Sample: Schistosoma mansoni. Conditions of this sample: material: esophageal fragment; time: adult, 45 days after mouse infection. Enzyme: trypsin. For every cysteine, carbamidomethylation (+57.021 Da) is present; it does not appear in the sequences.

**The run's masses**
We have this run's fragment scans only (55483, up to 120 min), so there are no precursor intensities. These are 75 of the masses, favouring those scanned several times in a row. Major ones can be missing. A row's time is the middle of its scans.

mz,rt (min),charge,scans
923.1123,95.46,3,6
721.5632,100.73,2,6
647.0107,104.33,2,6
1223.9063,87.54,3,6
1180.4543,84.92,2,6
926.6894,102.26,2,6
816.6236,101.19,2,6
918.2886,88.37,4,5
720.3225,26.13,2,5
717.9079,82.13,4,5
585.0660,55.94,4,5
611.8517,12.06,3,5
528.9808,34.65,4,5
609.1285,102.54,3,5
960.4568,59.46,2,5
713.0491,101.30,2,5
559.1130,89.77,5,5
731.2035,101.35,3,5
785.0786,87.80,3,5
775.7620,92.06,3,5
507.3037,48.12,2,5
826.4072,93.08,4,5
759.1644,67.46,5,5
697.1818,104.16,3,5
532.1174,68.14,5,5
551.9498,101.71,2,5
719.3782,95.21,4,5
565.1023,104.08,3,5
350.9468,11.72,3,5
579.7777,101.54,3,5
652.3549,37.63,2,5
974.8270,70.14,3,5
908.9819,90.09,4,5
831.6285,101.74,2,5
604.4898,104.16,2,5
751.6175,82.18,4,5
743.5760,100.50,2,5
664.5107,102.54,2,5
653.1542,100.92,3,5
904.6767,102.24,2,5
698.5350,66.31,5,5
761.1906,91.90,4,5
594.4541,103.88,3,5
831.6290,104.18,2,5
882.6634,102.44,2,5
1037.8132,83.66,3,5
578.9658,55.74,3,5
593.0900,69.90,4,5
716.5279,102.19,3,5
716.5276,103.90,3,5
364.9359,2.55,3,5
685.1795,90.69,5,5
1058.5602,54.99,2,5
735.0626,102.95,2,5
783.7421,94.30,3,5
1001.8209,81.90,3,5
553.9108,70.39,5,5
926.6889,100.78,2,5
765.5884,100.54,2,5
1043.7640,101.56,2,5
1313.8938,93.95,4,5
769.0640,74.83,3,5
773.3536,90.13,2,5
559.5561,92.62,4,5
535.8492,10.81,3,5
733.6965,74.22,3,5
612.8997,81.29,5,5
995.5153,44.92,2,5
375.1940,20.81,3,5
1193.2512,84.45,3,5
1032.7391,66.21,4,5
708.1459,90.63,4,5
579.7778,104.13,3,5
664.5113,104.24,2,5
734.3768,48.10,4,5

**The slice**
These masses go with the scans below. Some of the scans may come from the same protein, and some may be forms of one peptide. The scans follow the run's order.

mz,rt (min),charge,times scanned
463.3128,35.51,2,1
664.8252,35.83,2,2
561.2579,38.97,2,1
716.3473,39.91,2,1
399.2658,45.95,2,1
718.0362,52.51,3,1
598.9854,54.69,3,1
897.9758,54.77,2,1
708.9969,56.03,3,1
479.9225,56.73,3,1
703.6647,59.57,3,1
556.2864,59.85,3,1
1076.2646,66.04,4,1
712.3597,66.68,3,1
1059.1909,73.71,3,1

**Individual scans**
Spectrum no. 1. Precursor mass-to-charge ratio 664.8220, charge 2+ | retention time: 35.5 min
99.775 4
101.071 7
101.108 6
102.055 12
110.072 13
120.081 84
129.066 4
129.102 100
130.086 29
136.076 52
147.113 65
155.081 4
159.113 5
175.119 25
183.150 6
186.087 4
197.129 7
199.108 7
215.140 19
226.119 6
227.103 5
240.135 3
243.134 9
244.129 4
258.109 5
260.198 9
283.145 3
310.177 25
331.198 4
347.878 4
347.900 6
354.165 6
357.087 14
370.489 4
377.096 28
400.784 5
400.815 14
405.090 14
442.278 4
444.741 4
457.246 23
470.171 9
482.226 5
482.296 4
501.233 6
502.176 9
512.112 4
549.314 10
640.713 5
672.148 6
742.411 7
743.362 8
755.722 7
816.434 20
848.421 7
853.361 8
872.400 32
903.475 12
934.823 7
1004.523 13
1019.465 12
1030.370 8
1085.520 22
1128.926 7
Ions assigned:
y1+ +K: 147.113
y2+ +Y: 310.177
y3+ +F: 457.246
y8+: 1085.520
b2+ +KD: 244.129
b4+ +EQ: 501.233
b6+ +EL: 743.362
b7+ +E: 872.400
b8+ +F: 1019.465
y1-H2O+: 129.102
y1-NH3+: 130.086
b2-H2O+: 226.119
b2-NH3+: 227.103
a1+: 101.108
internal EL-CO: 215.140
internal EL: 243.134
internal EQ: 258.109
internal DEQE: 502.176
Imm-Q: 101.071
Imm-E: 102.055
Imm-F: 120.081
Imm-Y: 136.076
Putative peptide: KDEQELEFYK
Posterior probability: 0.99
Alternatives: none in contention
Source protein: 26S proteasome regulatory subunit 6B (G4V9B5)

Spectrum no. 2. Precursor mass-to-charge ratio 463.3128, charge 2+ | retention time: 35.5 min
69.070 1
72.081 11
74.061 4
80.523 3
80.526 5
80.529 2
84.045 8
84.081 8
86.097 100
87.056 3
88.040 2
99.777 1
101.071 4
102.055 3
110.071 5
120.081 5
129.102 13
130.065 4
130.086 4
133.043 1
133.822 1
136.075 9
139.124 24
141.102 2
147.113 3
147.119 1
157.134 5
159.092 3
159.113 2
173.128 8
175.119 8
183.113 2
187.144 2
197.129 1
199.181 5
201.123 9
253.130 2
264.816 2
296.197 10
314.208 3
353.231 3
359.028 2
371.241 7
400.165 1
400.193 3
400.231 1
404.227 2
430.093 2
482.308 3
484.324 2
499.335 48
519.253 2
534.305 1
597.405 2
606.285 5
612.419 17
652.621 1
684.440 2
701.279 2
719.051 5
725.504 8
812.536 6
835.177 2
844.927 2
Ions assigned:
y1+ +K: 147.113
y4+ +PVR: 499.335
y5+ +I: 612.419
y6+ +I: 725.504
y7+ +S: 812.536
b2+ +LS: 201.123
b3+ +I: 314.208
y1-H2O+: 129.102
y1-NH3+: 130.086
y4-NH3+: 482.308
b2-H2O+: 183.113
b3-H2O+: 296.197
a2+: 173.128
internal PV: 197.129
internal PVR: 353.231
Imm-V: 72.081
Imm-K-NH3: 84.081
Imm-L/I: 86.097
Putative peptide: LSIIPVRK
Posterior probability: 0.99
Alternatives: none in contention
Source protein: Small ribosomal subunit protein uS5 (G4VH46)

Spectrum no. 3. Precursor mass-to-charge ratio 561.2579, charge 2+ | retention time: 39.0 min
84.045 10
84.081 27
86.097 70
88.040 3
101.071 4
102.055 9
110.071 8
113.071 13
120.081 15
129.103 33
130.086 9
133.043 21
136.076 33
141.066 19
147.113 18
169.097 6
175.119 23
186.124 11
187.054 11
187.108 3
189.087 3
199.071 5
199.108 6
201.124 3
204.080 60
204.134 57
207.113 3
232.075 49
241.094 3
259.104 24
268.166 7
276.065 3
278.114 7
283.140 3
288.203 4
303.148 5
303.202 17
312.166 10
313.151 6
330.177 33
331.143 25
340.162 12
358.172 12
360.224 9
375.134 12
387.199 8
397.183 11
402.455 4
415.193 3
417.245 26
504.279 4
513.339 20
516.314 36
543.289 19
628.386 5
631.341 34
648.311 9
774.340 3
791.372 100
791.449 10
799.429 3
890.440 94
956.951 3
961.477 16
Ions assigned:
y1+ +R: 175.119
y3+ +LE: 417.245
y4+ +V: 516.314
y5+ +D: 631.341
y6+ +C: 791.372
y7+ +V: 890.440
y8+ +A: 961.477
b2+ +CA: 232.075
b3+ +V: 331.143
y6-NH3+: 774.340
a1+: 133.043
a2+: 204.080
a3+: 303.148
internal CD: 276.065
internal VCD: 375.134
Imm-E-H2O: 84.045
Imm-L/I: 86.097
Imm-D: 88.040
Imm-E: 102.055
Putative peptide: CAVCDVLER
Posterior probability: 0.99
Alternatives: none in contention
Source protein: Ubiquitin-conjugating enzyme E2 Z (G4V774)

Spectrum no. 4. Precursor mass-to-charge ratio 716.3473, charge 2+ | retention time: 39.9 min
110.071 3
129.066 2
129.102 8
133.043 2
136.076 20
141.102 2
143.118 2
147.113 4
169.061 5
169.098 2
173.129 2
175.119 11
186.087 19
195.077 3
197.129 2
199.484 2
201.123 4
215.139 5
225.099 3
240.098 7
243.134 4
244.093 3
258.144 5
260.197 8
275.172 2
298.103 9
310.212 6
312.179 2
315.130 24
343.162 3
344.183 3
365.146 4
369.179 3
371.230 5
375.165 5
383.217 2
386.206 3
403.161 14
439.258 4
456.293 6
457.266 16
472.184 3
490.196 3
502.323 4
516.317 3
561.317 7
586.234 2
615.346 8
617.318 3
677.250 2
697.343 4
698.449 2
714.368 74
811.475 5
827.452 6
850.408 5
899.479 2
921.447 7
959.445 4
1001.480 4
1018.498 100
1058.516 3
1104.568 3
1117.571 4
Ions assigned:
y1+ +R: 175.119
y4+ +CLL: 561.317
y7+ +SSD: 850.408
y8+ +A: 921.447
y9+ +P: 1018.498
y10+ +V: 1117.571
b2+ +AN: 186.087
b3+ +E: 315.130
y9-NH3+: 1001.480
b2-NH3+: 169.061
b3-NH3+: 298.103
internal NEV: 343.162
Imm-C(cam): 133.043
Putative peptide: ANEVPASSDCLLR
Posterior probability: 0.99
Alternatives: none in contention
Source protein: Ubiquitin-conjugating enzyme E2 Z (G4V774)

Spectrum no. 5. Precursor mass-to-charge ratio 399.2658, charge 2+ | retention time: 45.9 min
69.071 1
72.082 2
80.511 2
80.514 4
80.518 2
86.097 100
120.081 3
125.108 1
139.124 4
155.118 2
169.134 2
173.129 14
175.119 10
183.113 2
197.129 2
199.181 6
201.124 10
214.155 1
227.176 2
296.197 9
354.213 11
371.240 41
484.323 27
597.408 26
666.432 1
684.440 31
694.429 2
Against scan 2, the neutral mass is about 128.09 Da lighter. The peaks in common include scan 2's b2+. Shifted by that mass: scan 2's y4+ to 371.240 (y3+ here), y5+ to 484.323 (y4+ here), y6+ to 597.408 (y5+ here), y7+ to 684.440 (y6+ here).
Ions assigned:
y1+ +R: 175.119
y3+ +PV: 371.240
y4+ +I: 484.323
y5+ +I: 597.408
y6+ +S: 684.440
b2+ +LS: 201.124
y3-NH3+: 354.213
y6-H2O+: 666.432
b2-H2O+: 183.113
b3-H2O+: 296.197
a2+: 173.129
internal PV-CO: 169.134
internal PV: 197.129
internal II-CO: 199.181
internal II: 227.176
Imm-V: 72.082
Imm-L/I: 86.097
Putative peptide: LSIIPVR
Posterior probability: 0.99
Alternatives: none in contention
Source protein: Small ribosomal subunit protein uS5 (G4VH46)

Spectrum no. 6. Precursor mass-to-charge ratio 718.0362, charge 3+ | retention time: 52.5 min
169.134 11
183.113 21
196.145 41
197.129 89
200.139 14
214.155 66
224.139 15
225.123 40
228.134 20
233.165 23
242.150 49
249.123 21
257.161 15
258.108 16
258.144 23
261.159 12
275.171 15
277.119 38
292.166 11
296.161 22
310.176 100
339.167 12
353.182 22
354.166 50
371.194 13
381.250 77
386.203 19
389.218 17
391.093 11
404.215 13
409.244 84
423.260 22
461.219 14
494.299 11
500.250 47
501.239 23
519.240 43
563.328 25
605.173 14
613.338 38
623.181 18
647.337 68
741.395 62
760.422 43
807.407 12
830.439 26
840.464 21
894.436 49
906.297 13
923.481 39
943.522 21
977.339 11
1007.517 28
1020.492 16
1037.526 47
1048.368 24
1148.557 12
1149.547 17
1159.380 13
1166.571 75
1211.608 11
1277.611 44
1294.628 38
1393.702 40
Ions assigned:
y2+ +QK: 275.171
y3+ +E: 404.215
y4+ +D: 519.240
y5+ +K: 647.337
y6+ +I: 760.422
y7+ +Y: 923.481
y8+ +N: 1037.526
y9+ +E: 1166.571
y10+ +Q: 1294.628
y11+ +V: 1393.702
b2+ +QI: 242.150
b3+ +E: 371.194
y2-H2O+: 257.161
y2-NH3+: 258.144
y3-H2O+: 386.203
y8-NH3+: 1020.492
y9-H2O+: 1148.557
y9-NH3+: 1149.547
y10-NH3+: 1277.611
b2-H2O+: 224.139
b2-NH3+: 225.123
b3-H2O+: 353.182
b3-NH3+: 354.166
b4-H2O+: 500.250
b4-NH3+: 501.239
b5-H2O+: 613.338
b6-H2O+: 741.395
b7-H2O+: 840.464
b10-H2O+: 1211.608
a2+: 214.155
internal QV-CO: 200.139
internal QV: 228.134
internal FI-CO: 233.165
internal EF-CO: 249.123
internal QE: 258.108
internal FI: 261.159
internal EF: 277.119
internal FIQ: 389.218
Putative peptide: QIEFIQVQENYIKDEQK
Posterior probability: 0.99
Alternatives: none in contention
Source protein: 26S proteasome regulatory subunit 6B (G4V9B5)
Probably co-isolated: CDDMTPEGAAVISLQM(ox)GTNK (3+, m/z 718.65): b3+ 391.093, b5+ 623.181, y7+ 807.407, y8+ 894.436, b8+ 906.297, b9+ 977.339, y9+ 1007.517, b10+ 1048.368

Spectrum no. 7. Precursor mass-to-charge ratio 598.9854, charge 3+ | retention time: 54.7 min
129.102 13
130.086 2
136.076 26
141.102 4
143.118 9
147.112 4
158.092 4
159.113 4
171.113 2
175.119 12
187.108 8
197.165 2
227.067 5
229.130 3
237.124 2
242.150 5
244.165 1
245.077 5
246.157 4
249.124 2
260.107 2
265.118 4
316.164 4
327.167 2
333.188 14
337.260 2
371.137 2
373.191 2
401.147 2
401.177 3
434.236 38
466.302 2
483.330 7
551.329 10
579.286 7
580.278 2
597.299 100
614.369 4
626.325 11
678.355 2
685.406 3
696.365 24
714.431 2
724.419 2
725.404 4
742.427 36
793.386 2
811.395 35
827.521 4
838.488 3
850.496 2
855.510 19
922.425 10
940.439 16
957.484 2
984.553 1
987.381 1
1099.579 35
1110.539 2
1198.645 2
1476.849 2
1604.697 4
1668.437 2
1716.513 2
Ions assigned:
y1+ +R: 175.119
y2+ +A: 246.157
y3+ +S: 333.188
y4+ +T: 434.236
y5+ +Y: 597.299
y6+ +V: 696.365
y7+ +D: 811.395
y8+ +E: 940.439
y10+ +GI: 1110.539
b4+: 483.330
b5+ +M: 614.369
b6+ +A: 685.406
b7+ +G: 742.427
b8+ +I: 855.510
b9+ +E: 984.553
b10+ +D: 1099.579
b11+ +V: 1198.645
y1-NH3+: 158.092
y2-NH3+: 229.130
y3-NH3+: 316.164
y5-H2O+: 579.286
y5-NH3+: 580.278
y6-H2O+: 678.355
y7-H2O+: 793.386
y8-H2O+: 922.425
b3-H2O+: 337.260
b4-NH3+: 466.302
b7-H2O+: 724.419
b7-NH3+: 725.404
b8-NH3+: 838.488
a7+: 714.431
a8+: 827.521
internal GI-CO: 143.118
internal GI: 171.113
internal ED-H2O: 227.067
internal YT-CO: 237.124
internal LQ: 242.150
internal ED: 245.077
internal QM: 260.107
internal YT: 265.118
internal LQM: 373.191
Imm-Y: 136.076
Putative peptide: KLLQMAGIEDVYTSAR
Posterior probability: 0.99
Alternatives: none in contention
Source protein: Small ribosomal subunit protein uS5 (G4VH46)

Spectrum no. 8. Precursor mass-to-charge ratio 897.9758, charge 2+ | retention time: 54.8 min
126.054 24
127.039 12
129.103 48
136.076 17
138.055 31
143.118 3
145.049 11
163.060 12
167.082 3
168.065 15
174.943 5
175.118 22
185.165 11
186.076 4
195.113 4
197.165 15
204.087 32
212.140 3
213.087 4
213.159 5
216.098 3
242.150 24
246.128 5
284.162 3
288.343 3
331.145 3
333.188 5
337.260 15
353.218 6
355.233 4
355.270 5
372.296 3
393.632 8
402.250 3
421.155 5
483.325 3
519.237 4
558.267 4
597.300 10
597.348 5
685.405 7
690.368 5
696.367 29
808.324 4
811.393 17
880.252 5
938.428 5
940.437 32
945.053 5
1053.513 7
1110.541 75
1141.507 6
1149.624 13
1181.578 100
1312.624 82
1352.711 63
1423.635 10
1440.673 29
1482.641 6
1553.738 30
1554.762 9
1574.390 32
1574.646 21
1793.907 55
Same neutral mass as scan 7, in a different charge state and at about the same time. The peaks in common include that scan's b6+, y1+, y3+, y5+, y6+, y7+, y8+ and y10+.
Ions assigned:
y1+ +R: 175.118
y3+ +SA: 333.188
y5+ +YT: 597.300
y6+ +V: 696.367
y7+ +D: 811.393
y8+ +E: 940.437
y9+ +I: 1053.513
y10+ +G: 1110.541
y11+ +A: 1181.578
y12+ +M: 1312.624
y13+ +Q: 1440.673
b3+ +KLL: 355.270
b4+ +Q: 483.325
b6+ +MA: 685.405
y13-NH3+: 1423.635
b3-H2O+: 337.260
b5-NH3+: 597.348
internal LQ: 242.150
internal QMA: 331.145
internal LLQ: 355.233
Imm-Y: 136.076
Putative peptide: KLLQMAGIEDVYTSAR
Posterior probability: 0.99
Alternatives: none in contention
Source protein: Small ribosomal subunit protein uS5 (G4VH46)

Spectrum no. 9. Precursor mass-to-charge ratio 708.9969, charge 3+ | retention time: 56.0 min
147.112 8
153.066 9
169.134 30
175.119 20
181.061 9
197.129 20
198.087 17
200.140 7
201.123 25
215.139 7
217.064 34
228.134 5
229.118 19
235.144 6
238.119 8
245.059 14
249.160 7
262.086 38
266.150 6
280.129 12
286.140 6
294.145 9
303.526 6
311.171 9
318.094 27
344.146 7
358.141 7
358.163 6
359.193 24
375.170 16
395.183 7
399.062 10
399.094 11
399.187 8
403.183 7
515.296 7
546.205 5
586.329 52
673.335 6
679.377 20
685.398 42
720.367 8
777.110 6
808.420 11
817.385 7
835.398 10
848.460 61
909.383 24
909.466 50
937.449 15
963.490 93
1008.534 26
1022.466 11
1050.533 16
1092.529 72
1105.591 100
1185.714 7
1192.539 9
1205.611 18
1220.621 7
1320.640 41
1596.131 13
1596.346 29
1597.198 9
Ions assigned:
y1+ +K: 147.112
y3+ +PD: 359.193
y4+ +R: 515.296
y5+ +A: 586.329
y6+ +V: 685.398
y7+ +Y: 848.460
y8+ +D: 963.490
y9+ +E: 1092.529
y10+ +L: 1205.611
y11+ +D: 1320.640
b2+ +M(ox)N: 262.086
b3+ +L: 375.170
b2-CH4SO+: 198.087
b2-NH3+: 245.059
b3-CH4SO+: 311.171
b3-NH3+: 358.141
internal SDD: 318.094
internal DDI: 344.146
Putative peptide: M(ox)NLSDDIDLEDYVARPDK
Posterior probability: 0.99
Alternatives: none in contention
Source protein: 26S proteasome regulatory subunit 6B (G4V9B5)
Probably co-isolated: WHAPSDTGGLPVTEYVIER (3+, m/z 709.69): y1+ 175.119, b3+ 395.183, y5+ 679.377, y6+ 808.420, b9+ 909.383, y7+ 909.466, y8+ 1008.534, b10+ 1022.466, y9+ 1105.591

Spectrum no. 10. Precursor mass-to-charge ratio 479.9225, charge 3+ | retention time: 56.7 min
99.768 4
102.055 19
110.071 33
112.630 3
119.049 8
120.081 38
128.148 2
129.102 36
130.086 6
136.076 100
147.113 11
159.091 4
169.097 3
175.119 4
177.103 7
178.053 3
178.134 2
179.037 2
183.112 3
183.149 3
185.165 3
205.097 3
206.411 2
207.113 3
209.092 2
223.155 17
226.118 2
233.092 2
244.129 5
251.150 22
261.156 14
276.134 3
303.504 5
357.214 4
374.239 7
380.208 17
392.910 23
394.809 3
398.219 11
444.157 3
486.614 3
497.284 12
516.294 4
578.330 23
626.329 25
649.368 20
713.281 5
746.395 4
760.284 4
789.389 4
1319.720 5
Ions assigned:
y1+ +K: 147.113
y2+ +N: 261.156
y3+ +L: 374.239
y5+ +GF: 578.330
y6+ +A: 649.368
b2+ +HI: 251.150
b3+ +F: 398.219
b4+ +V: 497.284
b5+ +E: 626.329
b6+ +Y: 789.389
y1-H2O+: 129.102
y1-NH3+: 130.086
y2-NH3+: 244.129
y3-NH3+: 357.214
b3-H2O+: 380.208
a2+: 223.155
internal GF-CO: 177.103
internal GF: 205.097
internal AGF: 276.134
Imm-E: 102.055
Imm-H: 110.071
Imm-F: 120.081
Imm-Y: 136.076
Putative peptide: HIFVEYAGFLNK
Posterior probability: 0.99
Alternatives: none in contention
Source protein: Small ribosomal subunit protein uS5 (G4VH46)

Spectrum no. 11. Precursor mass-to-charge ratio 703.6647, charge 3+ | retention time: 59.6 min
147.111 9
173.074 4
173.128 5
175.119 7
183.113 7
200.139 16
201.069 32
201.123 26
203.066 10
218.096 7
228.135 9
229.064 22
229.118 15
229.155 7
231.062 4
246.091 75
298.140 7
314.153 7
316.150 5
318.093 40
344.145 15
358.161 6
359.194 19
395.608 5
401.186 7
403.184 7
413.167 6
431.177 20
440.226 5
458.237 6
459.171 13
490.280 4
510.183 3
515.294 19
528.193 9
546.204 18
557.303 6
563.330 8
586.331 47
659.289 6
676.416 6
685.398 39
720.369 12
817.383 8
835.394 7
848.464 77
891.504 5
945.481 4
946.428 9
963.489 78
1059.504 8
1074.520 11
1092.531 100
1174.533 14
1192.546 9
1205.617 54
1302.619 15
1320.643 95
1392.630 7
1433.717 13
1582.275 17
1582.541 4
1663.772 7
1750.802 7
Against scan 9, the neutral mass is about 16.00 Da lighter. Shared peaks include scan 9's y4+, y5+, y6+, y7+, y8+, y9+, y10+ and y11+. Shifted by that mass: scan 9's b2+ to 246.091.
Ions assigned:
y1+ +K: 147.111
y3+ +PD: 359.194
y4+ +R: 515.294
y5+ +A: 586.331
y6+ +V: 685.398
y7+ +Y: 848.464
y8+ +D: 963.489
y9+ +E: 1092.531
y10+ +L: 1205.617
y11+ +D: 1320.643
y12+ +I: 1433.717
y14+ +DD: 1663.772
b2+ +MN: 246.091
b15+: 1750.802
y8-H2O+: 945.481
y9-H2O+: 1074.520
b2-NH3+: 229.064
a2+: 218.096
internal LS-CO: 173.128
internal LS-H2O: 183.113
internal NL-CO: 200.139
internal LS: 201.123
internal SD: 203.066
internal NL: 228.135
internal DI: 229.118
internal DD: 231.062
internal LSD-H2O: 298.140
internal LSD: 316.150
internal SDD: 318.093
internal DDI: 344.145
internal DLE: 358.161
internal LSDD: 431.177
internal ARPD: 440.226
internal DDID: 459.171
internal YVAR: 490.280
Putative peptide: MNLSDDIDLEDYVARPDK
Posterior probability: 0.99
Alternatives: none in contention
Source protein: 26S proteasome regulatory subunit 6B (G4V9B5)

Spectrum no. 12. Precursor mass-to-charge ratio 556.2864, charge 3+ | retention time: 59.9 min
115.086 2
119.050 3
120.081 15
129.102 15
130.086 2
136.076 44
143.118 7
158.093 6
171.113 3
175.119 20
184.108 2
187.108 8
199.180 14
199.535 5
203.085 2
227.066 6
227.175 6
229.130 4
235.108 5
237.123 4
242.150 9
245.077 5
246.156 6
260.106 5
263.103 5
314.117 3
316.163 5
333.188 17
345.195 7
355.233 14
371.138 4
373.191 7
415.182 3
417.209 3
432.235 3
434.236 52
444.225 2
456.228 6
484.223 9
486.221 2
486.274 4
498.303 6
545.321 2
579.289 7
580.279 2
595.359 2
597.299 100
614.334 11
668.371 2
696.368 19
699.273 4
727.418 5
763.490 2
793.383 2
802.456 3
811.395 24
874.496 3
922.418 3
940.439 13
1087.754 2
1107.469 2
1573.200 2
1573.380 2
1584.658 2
Compared with scan 7, this peptide measures about 128.10 Da lighter. The peaks in common include scan 7's y1+, y2+, y3+, y4+, y5+, y6+, y7+ and y8+. Moved by the same mass: that scan's b4+ to 355.233 (b3+ here), b5+ to 486.274 (b4+ here), b7+ to 614.334 (b6+ here), b8+ to 727.418 (b7+ here).
Ions assigned:
y1+ +R: 175.119
y2+ +A: 246.156
y3+ +S: 333.188
y4+ +T: 434.236
y5+ +Y: 597.299
y6+ +V: 696.368
y7+ +D: 811.395
y8+ +E: 940.439
b2+ +LL: 227.175
b3+ +Q: 355.233
b4+ +M: 486.274
b6+ +AG: 614.334
b7+ +I: 727.418
y1-NH3+: 158.093
y2-NH3+: 229.130
y3-NH3+: 316.163
y4-NH3+: 417.209
y5-H2O+: 579.289
y5-NH3+: 580.279
y7-H2O+: 793.383
a2+: 199.180
internal GI-CO: 143.118
internal GI: 171.113
internal MA: 203.085
internal ED-H2O: 227.066
internal LQ: 242.150
internal ED: 245.077
internal QM: 260.106
internal LQM: 373.191
internal GIED: 415.182
internal LQMA: 444.225
Imm-Y: 136.076
Putative peptide: LLQMAGIEDVYTSAR
Posterior probability: 0.99
Alternatives: none in contention
Source protein: Small ribosomal subunit protein uS5 (G4VH46)
Probably co-isolated: LRDLPPVAGSIIWAR (3+, m/z 555.33): y3+ 432.235, b4+ 498.303, y4+ 545.321, b5+ 595.359, y7+ 802.456

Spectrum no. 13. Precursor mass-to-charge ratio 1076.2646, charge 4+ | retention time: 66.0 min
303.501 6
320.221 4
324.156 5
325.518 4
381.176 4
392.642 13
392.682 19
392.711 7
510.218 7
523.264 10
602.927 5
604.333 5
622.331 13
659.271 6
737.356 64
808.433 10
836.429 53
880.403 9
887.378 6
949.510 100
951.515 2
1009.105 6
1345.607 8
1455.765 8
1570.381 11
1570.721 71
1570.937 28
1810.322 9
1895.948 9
Ions assigned:
b5+: 523.264
b6+ +V: 622.331
b7+ +D: 737.356
b8+ +V: 836.429
b9+ +L: 949.510
a8+: 808.433
internal PPE: 324.156
internal PPEAD: 510.218
Putative peptide: HSNALVDVLPPEADSSITMLQADEKPDVSYSDIGGM(ox)DIQK
Posterior probability: 0.30
Alternatives: HSNALVDVLPPEADSSITM(ox)LQADEKPDVSYSDIGGMDIQK - 0.25
Source protein: 26S proteasome regulatory subunit 6B (G4V9B5), if the peptide is right

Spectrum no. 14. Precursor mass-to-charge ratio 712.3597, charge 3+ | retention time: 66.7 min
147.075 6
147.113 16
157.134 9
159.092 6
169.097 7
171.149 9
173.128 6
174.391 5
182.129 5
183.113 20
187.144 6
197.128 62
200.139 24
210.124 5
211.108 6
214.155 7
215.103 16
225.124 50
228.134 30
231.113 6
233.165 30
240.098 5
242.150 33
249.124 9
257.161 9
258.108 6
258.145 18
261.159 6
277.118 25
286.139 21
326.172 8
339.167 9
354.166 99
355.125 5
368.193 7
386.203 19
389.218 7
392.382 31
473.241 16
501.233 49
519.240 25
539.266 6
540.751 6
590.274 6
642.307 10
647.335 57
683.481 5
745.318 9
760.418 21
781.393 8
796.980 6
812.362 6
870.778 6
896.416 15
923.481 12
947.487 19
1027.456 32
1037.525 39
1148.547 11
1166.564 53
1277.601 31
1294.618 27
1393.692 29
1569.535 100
Against scan 6, this peptide measures about 17.03 Da lighter. Shared peaks include scan 6's y4+, y5+, y6+, y7+, y8+, y9+, y10+ and y11+. Shifted by that mass: scan 6's b2+ to 225.124, b3+ to 354.166.
Ions assigned:
y1+ +K: 147.113
y4+ +DEQ: 519.240
y5+ +K: 647.335
y6+ +I: 760.418
y7+ +Y: 923.481
y8+ +N: 1037.525
y9+ +E: 1166.564
y10+ +Q: 1294.618
y11+ +V: 1393.692
b2+ +(pyro)-QI: 225.124
b3+ +E: 354.166
b4+ +F: 501.233
y2-H2O+: 257.161
y2-NH3+: 258.145
y3-H2O+: 386.203
y9-H2O+: 1148.547
y10-NH3+: 1277.601
a2+: 197.128
a3+: 326.172
a4+: 473.241
internal QV-CO: 200.139
internal IQ-CO: 214.155
internal QV: 228.134
internal FI-CO: 233.165
internal QE-H2O: 240.098
internal IQ: 242.150
internal EF-CO: 249.124
internal QE: 258.108
internal FI: 261.159
internal EF: 277.118
internal FIQ: 389.218
Putative peptide: (pyro)-QIEFIQVQENYIKDEQK
Posterior probability: 0.99
Alternatives: none in contention
Source protein: 26S proteasome regulatory subunit 6B (G4V9B5)

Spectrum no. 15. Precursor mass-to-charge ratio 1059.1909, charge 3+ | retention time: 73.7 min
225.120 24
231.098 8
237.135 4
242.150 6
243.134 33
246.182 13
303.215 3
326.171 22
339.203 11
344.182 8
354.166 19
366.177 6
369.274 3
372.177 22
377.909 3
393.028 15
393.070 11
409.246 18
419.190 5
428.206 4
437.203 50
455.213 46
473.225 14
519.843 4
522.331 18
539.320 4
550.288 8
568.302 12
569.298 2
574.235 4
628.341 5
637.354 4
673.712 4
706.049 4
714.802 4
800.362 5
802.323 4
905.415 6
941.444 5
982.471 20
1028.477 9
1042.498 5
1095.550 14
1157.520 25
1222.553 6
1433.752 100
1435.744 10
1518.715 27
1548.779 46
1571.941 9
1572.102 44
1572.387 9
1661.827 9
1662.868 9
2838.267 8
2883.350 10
Ions assigned:
y2+ +VK: 246.182
y3+ +Y: 409.246
y4+ +L: 522.331
y5+ +D: 637.354
y8+ +SEE: 982.471
y9+ +L: 1095.550
y12+ +PLQ: 1433.752
y13+ +D: 1548.779
b2+ +EL: 243.134
b3+ +E: 372.177
b4+ +T: 473.225
b2-H2O+: 225.120
b3-H2O+: 354.166
b4-H2O+: 455.213
b5-H2O+: 568.302
a3+: 344.182
internal ET: 231.098
internal LQ: 242.150
internal IDP: 326.171
internal PLQ: 339.203
internal HID: 366.177
internal PLQLS: 539.320
Putative peptide: ELETIESSGINFGHIDPLQLSEEDLYVK
Posterior probability: 0.90
Alternatives: none in contention
Source protein: 26S proteasome regulatory subunit 6B (G4V9B5)

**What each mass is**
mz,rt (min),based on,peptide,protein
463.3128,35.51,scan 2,LSIIPVRK,Small ribosomal subunit protein uS5 (G4VH46)
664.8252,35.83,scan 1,KDEQELEFYK,26S proteasome regulatory subunit 6B (G4V9B5)
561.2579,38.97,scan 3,CAVCDVLER,Ubiquitin-conjugating enzyme E2 Z (G4V774)
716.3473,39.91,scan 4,ANEVPASSDCLLR,Ubiquitin-conjugating enzyme E2 Z (G4V774)
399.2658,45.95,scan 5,LSIIPVR,Small ribosomal subunit protein uS5 (G4VH46)
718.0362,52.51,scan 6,QIEFIQVQENYIKDEQK,26S proteasome regulatory subunit 6B (G4V9B5)
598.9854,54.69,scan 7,KLLQMAGIEDVYTSAR,Small ribosomal subunit protein uS5 (G4VH46)
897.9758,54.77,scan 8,KLLQMAGIEDVYTSAR,Small ribosomal subunit protein uS5 (G4VH46)
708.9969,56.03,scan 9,M(ox)NLSDDIDLEDYVARPDK,26S proteasome regulatory subunit 6B (G4V9B5)
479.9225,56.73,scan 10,HIFVEYAGFLNK,Small ribosomal subunit protein uS5 (G4VH46)
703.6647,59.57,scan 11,MNLSDDIDLEDYVARPDK,26S proteasome regulatory subunit 6B (G4V9B5)
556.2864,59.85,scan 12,LLQMAGIEDVYTSAR,Small ribosomal subunit protein uS5 (G4VH46)
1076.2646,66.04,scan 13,HSNALVDVLPPEADSSITMLQADEKPDVSYSDIGGM(ox)DIQK (only a guess),"26S proteasome regulatory subunit 6B (G4V9B5), if the peptide is right"
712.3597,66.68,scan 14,(pyro)-QIEFIQVQENYIKDEQK,26S proteasome regulatory subunit 6B (G4V9B5)
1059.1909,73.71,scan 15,ELETIESSGINFGHIDPLQLSEEDLYVK,26S proteasome regulatory subunit 6B (G4V9B5)

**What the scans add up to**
- Scans 1, 6, 9, 11, 14 and 15: 4 peptides of 26S proteasome regulatory subunit 6B (G4V9B5). These scans cover residues 13-40, 47-63, 349-366 and 406-415 of its 415 residues. Scan 13 may belong here too.
- Scans 2, 5, 7, 8, 10 and 12: 5 peptides of Small ribosomal subunit protein uS5 (G4VH46). These scans cover residues 141-148, 193-208 and 245-256 of its 261 residues.
- Scans 3 and 4: 2 peptides of Ubiquitin-conjugating enzyme E2 Z (G4V774). These scans cover residues 29-41 and 189-197 of its 282 residues.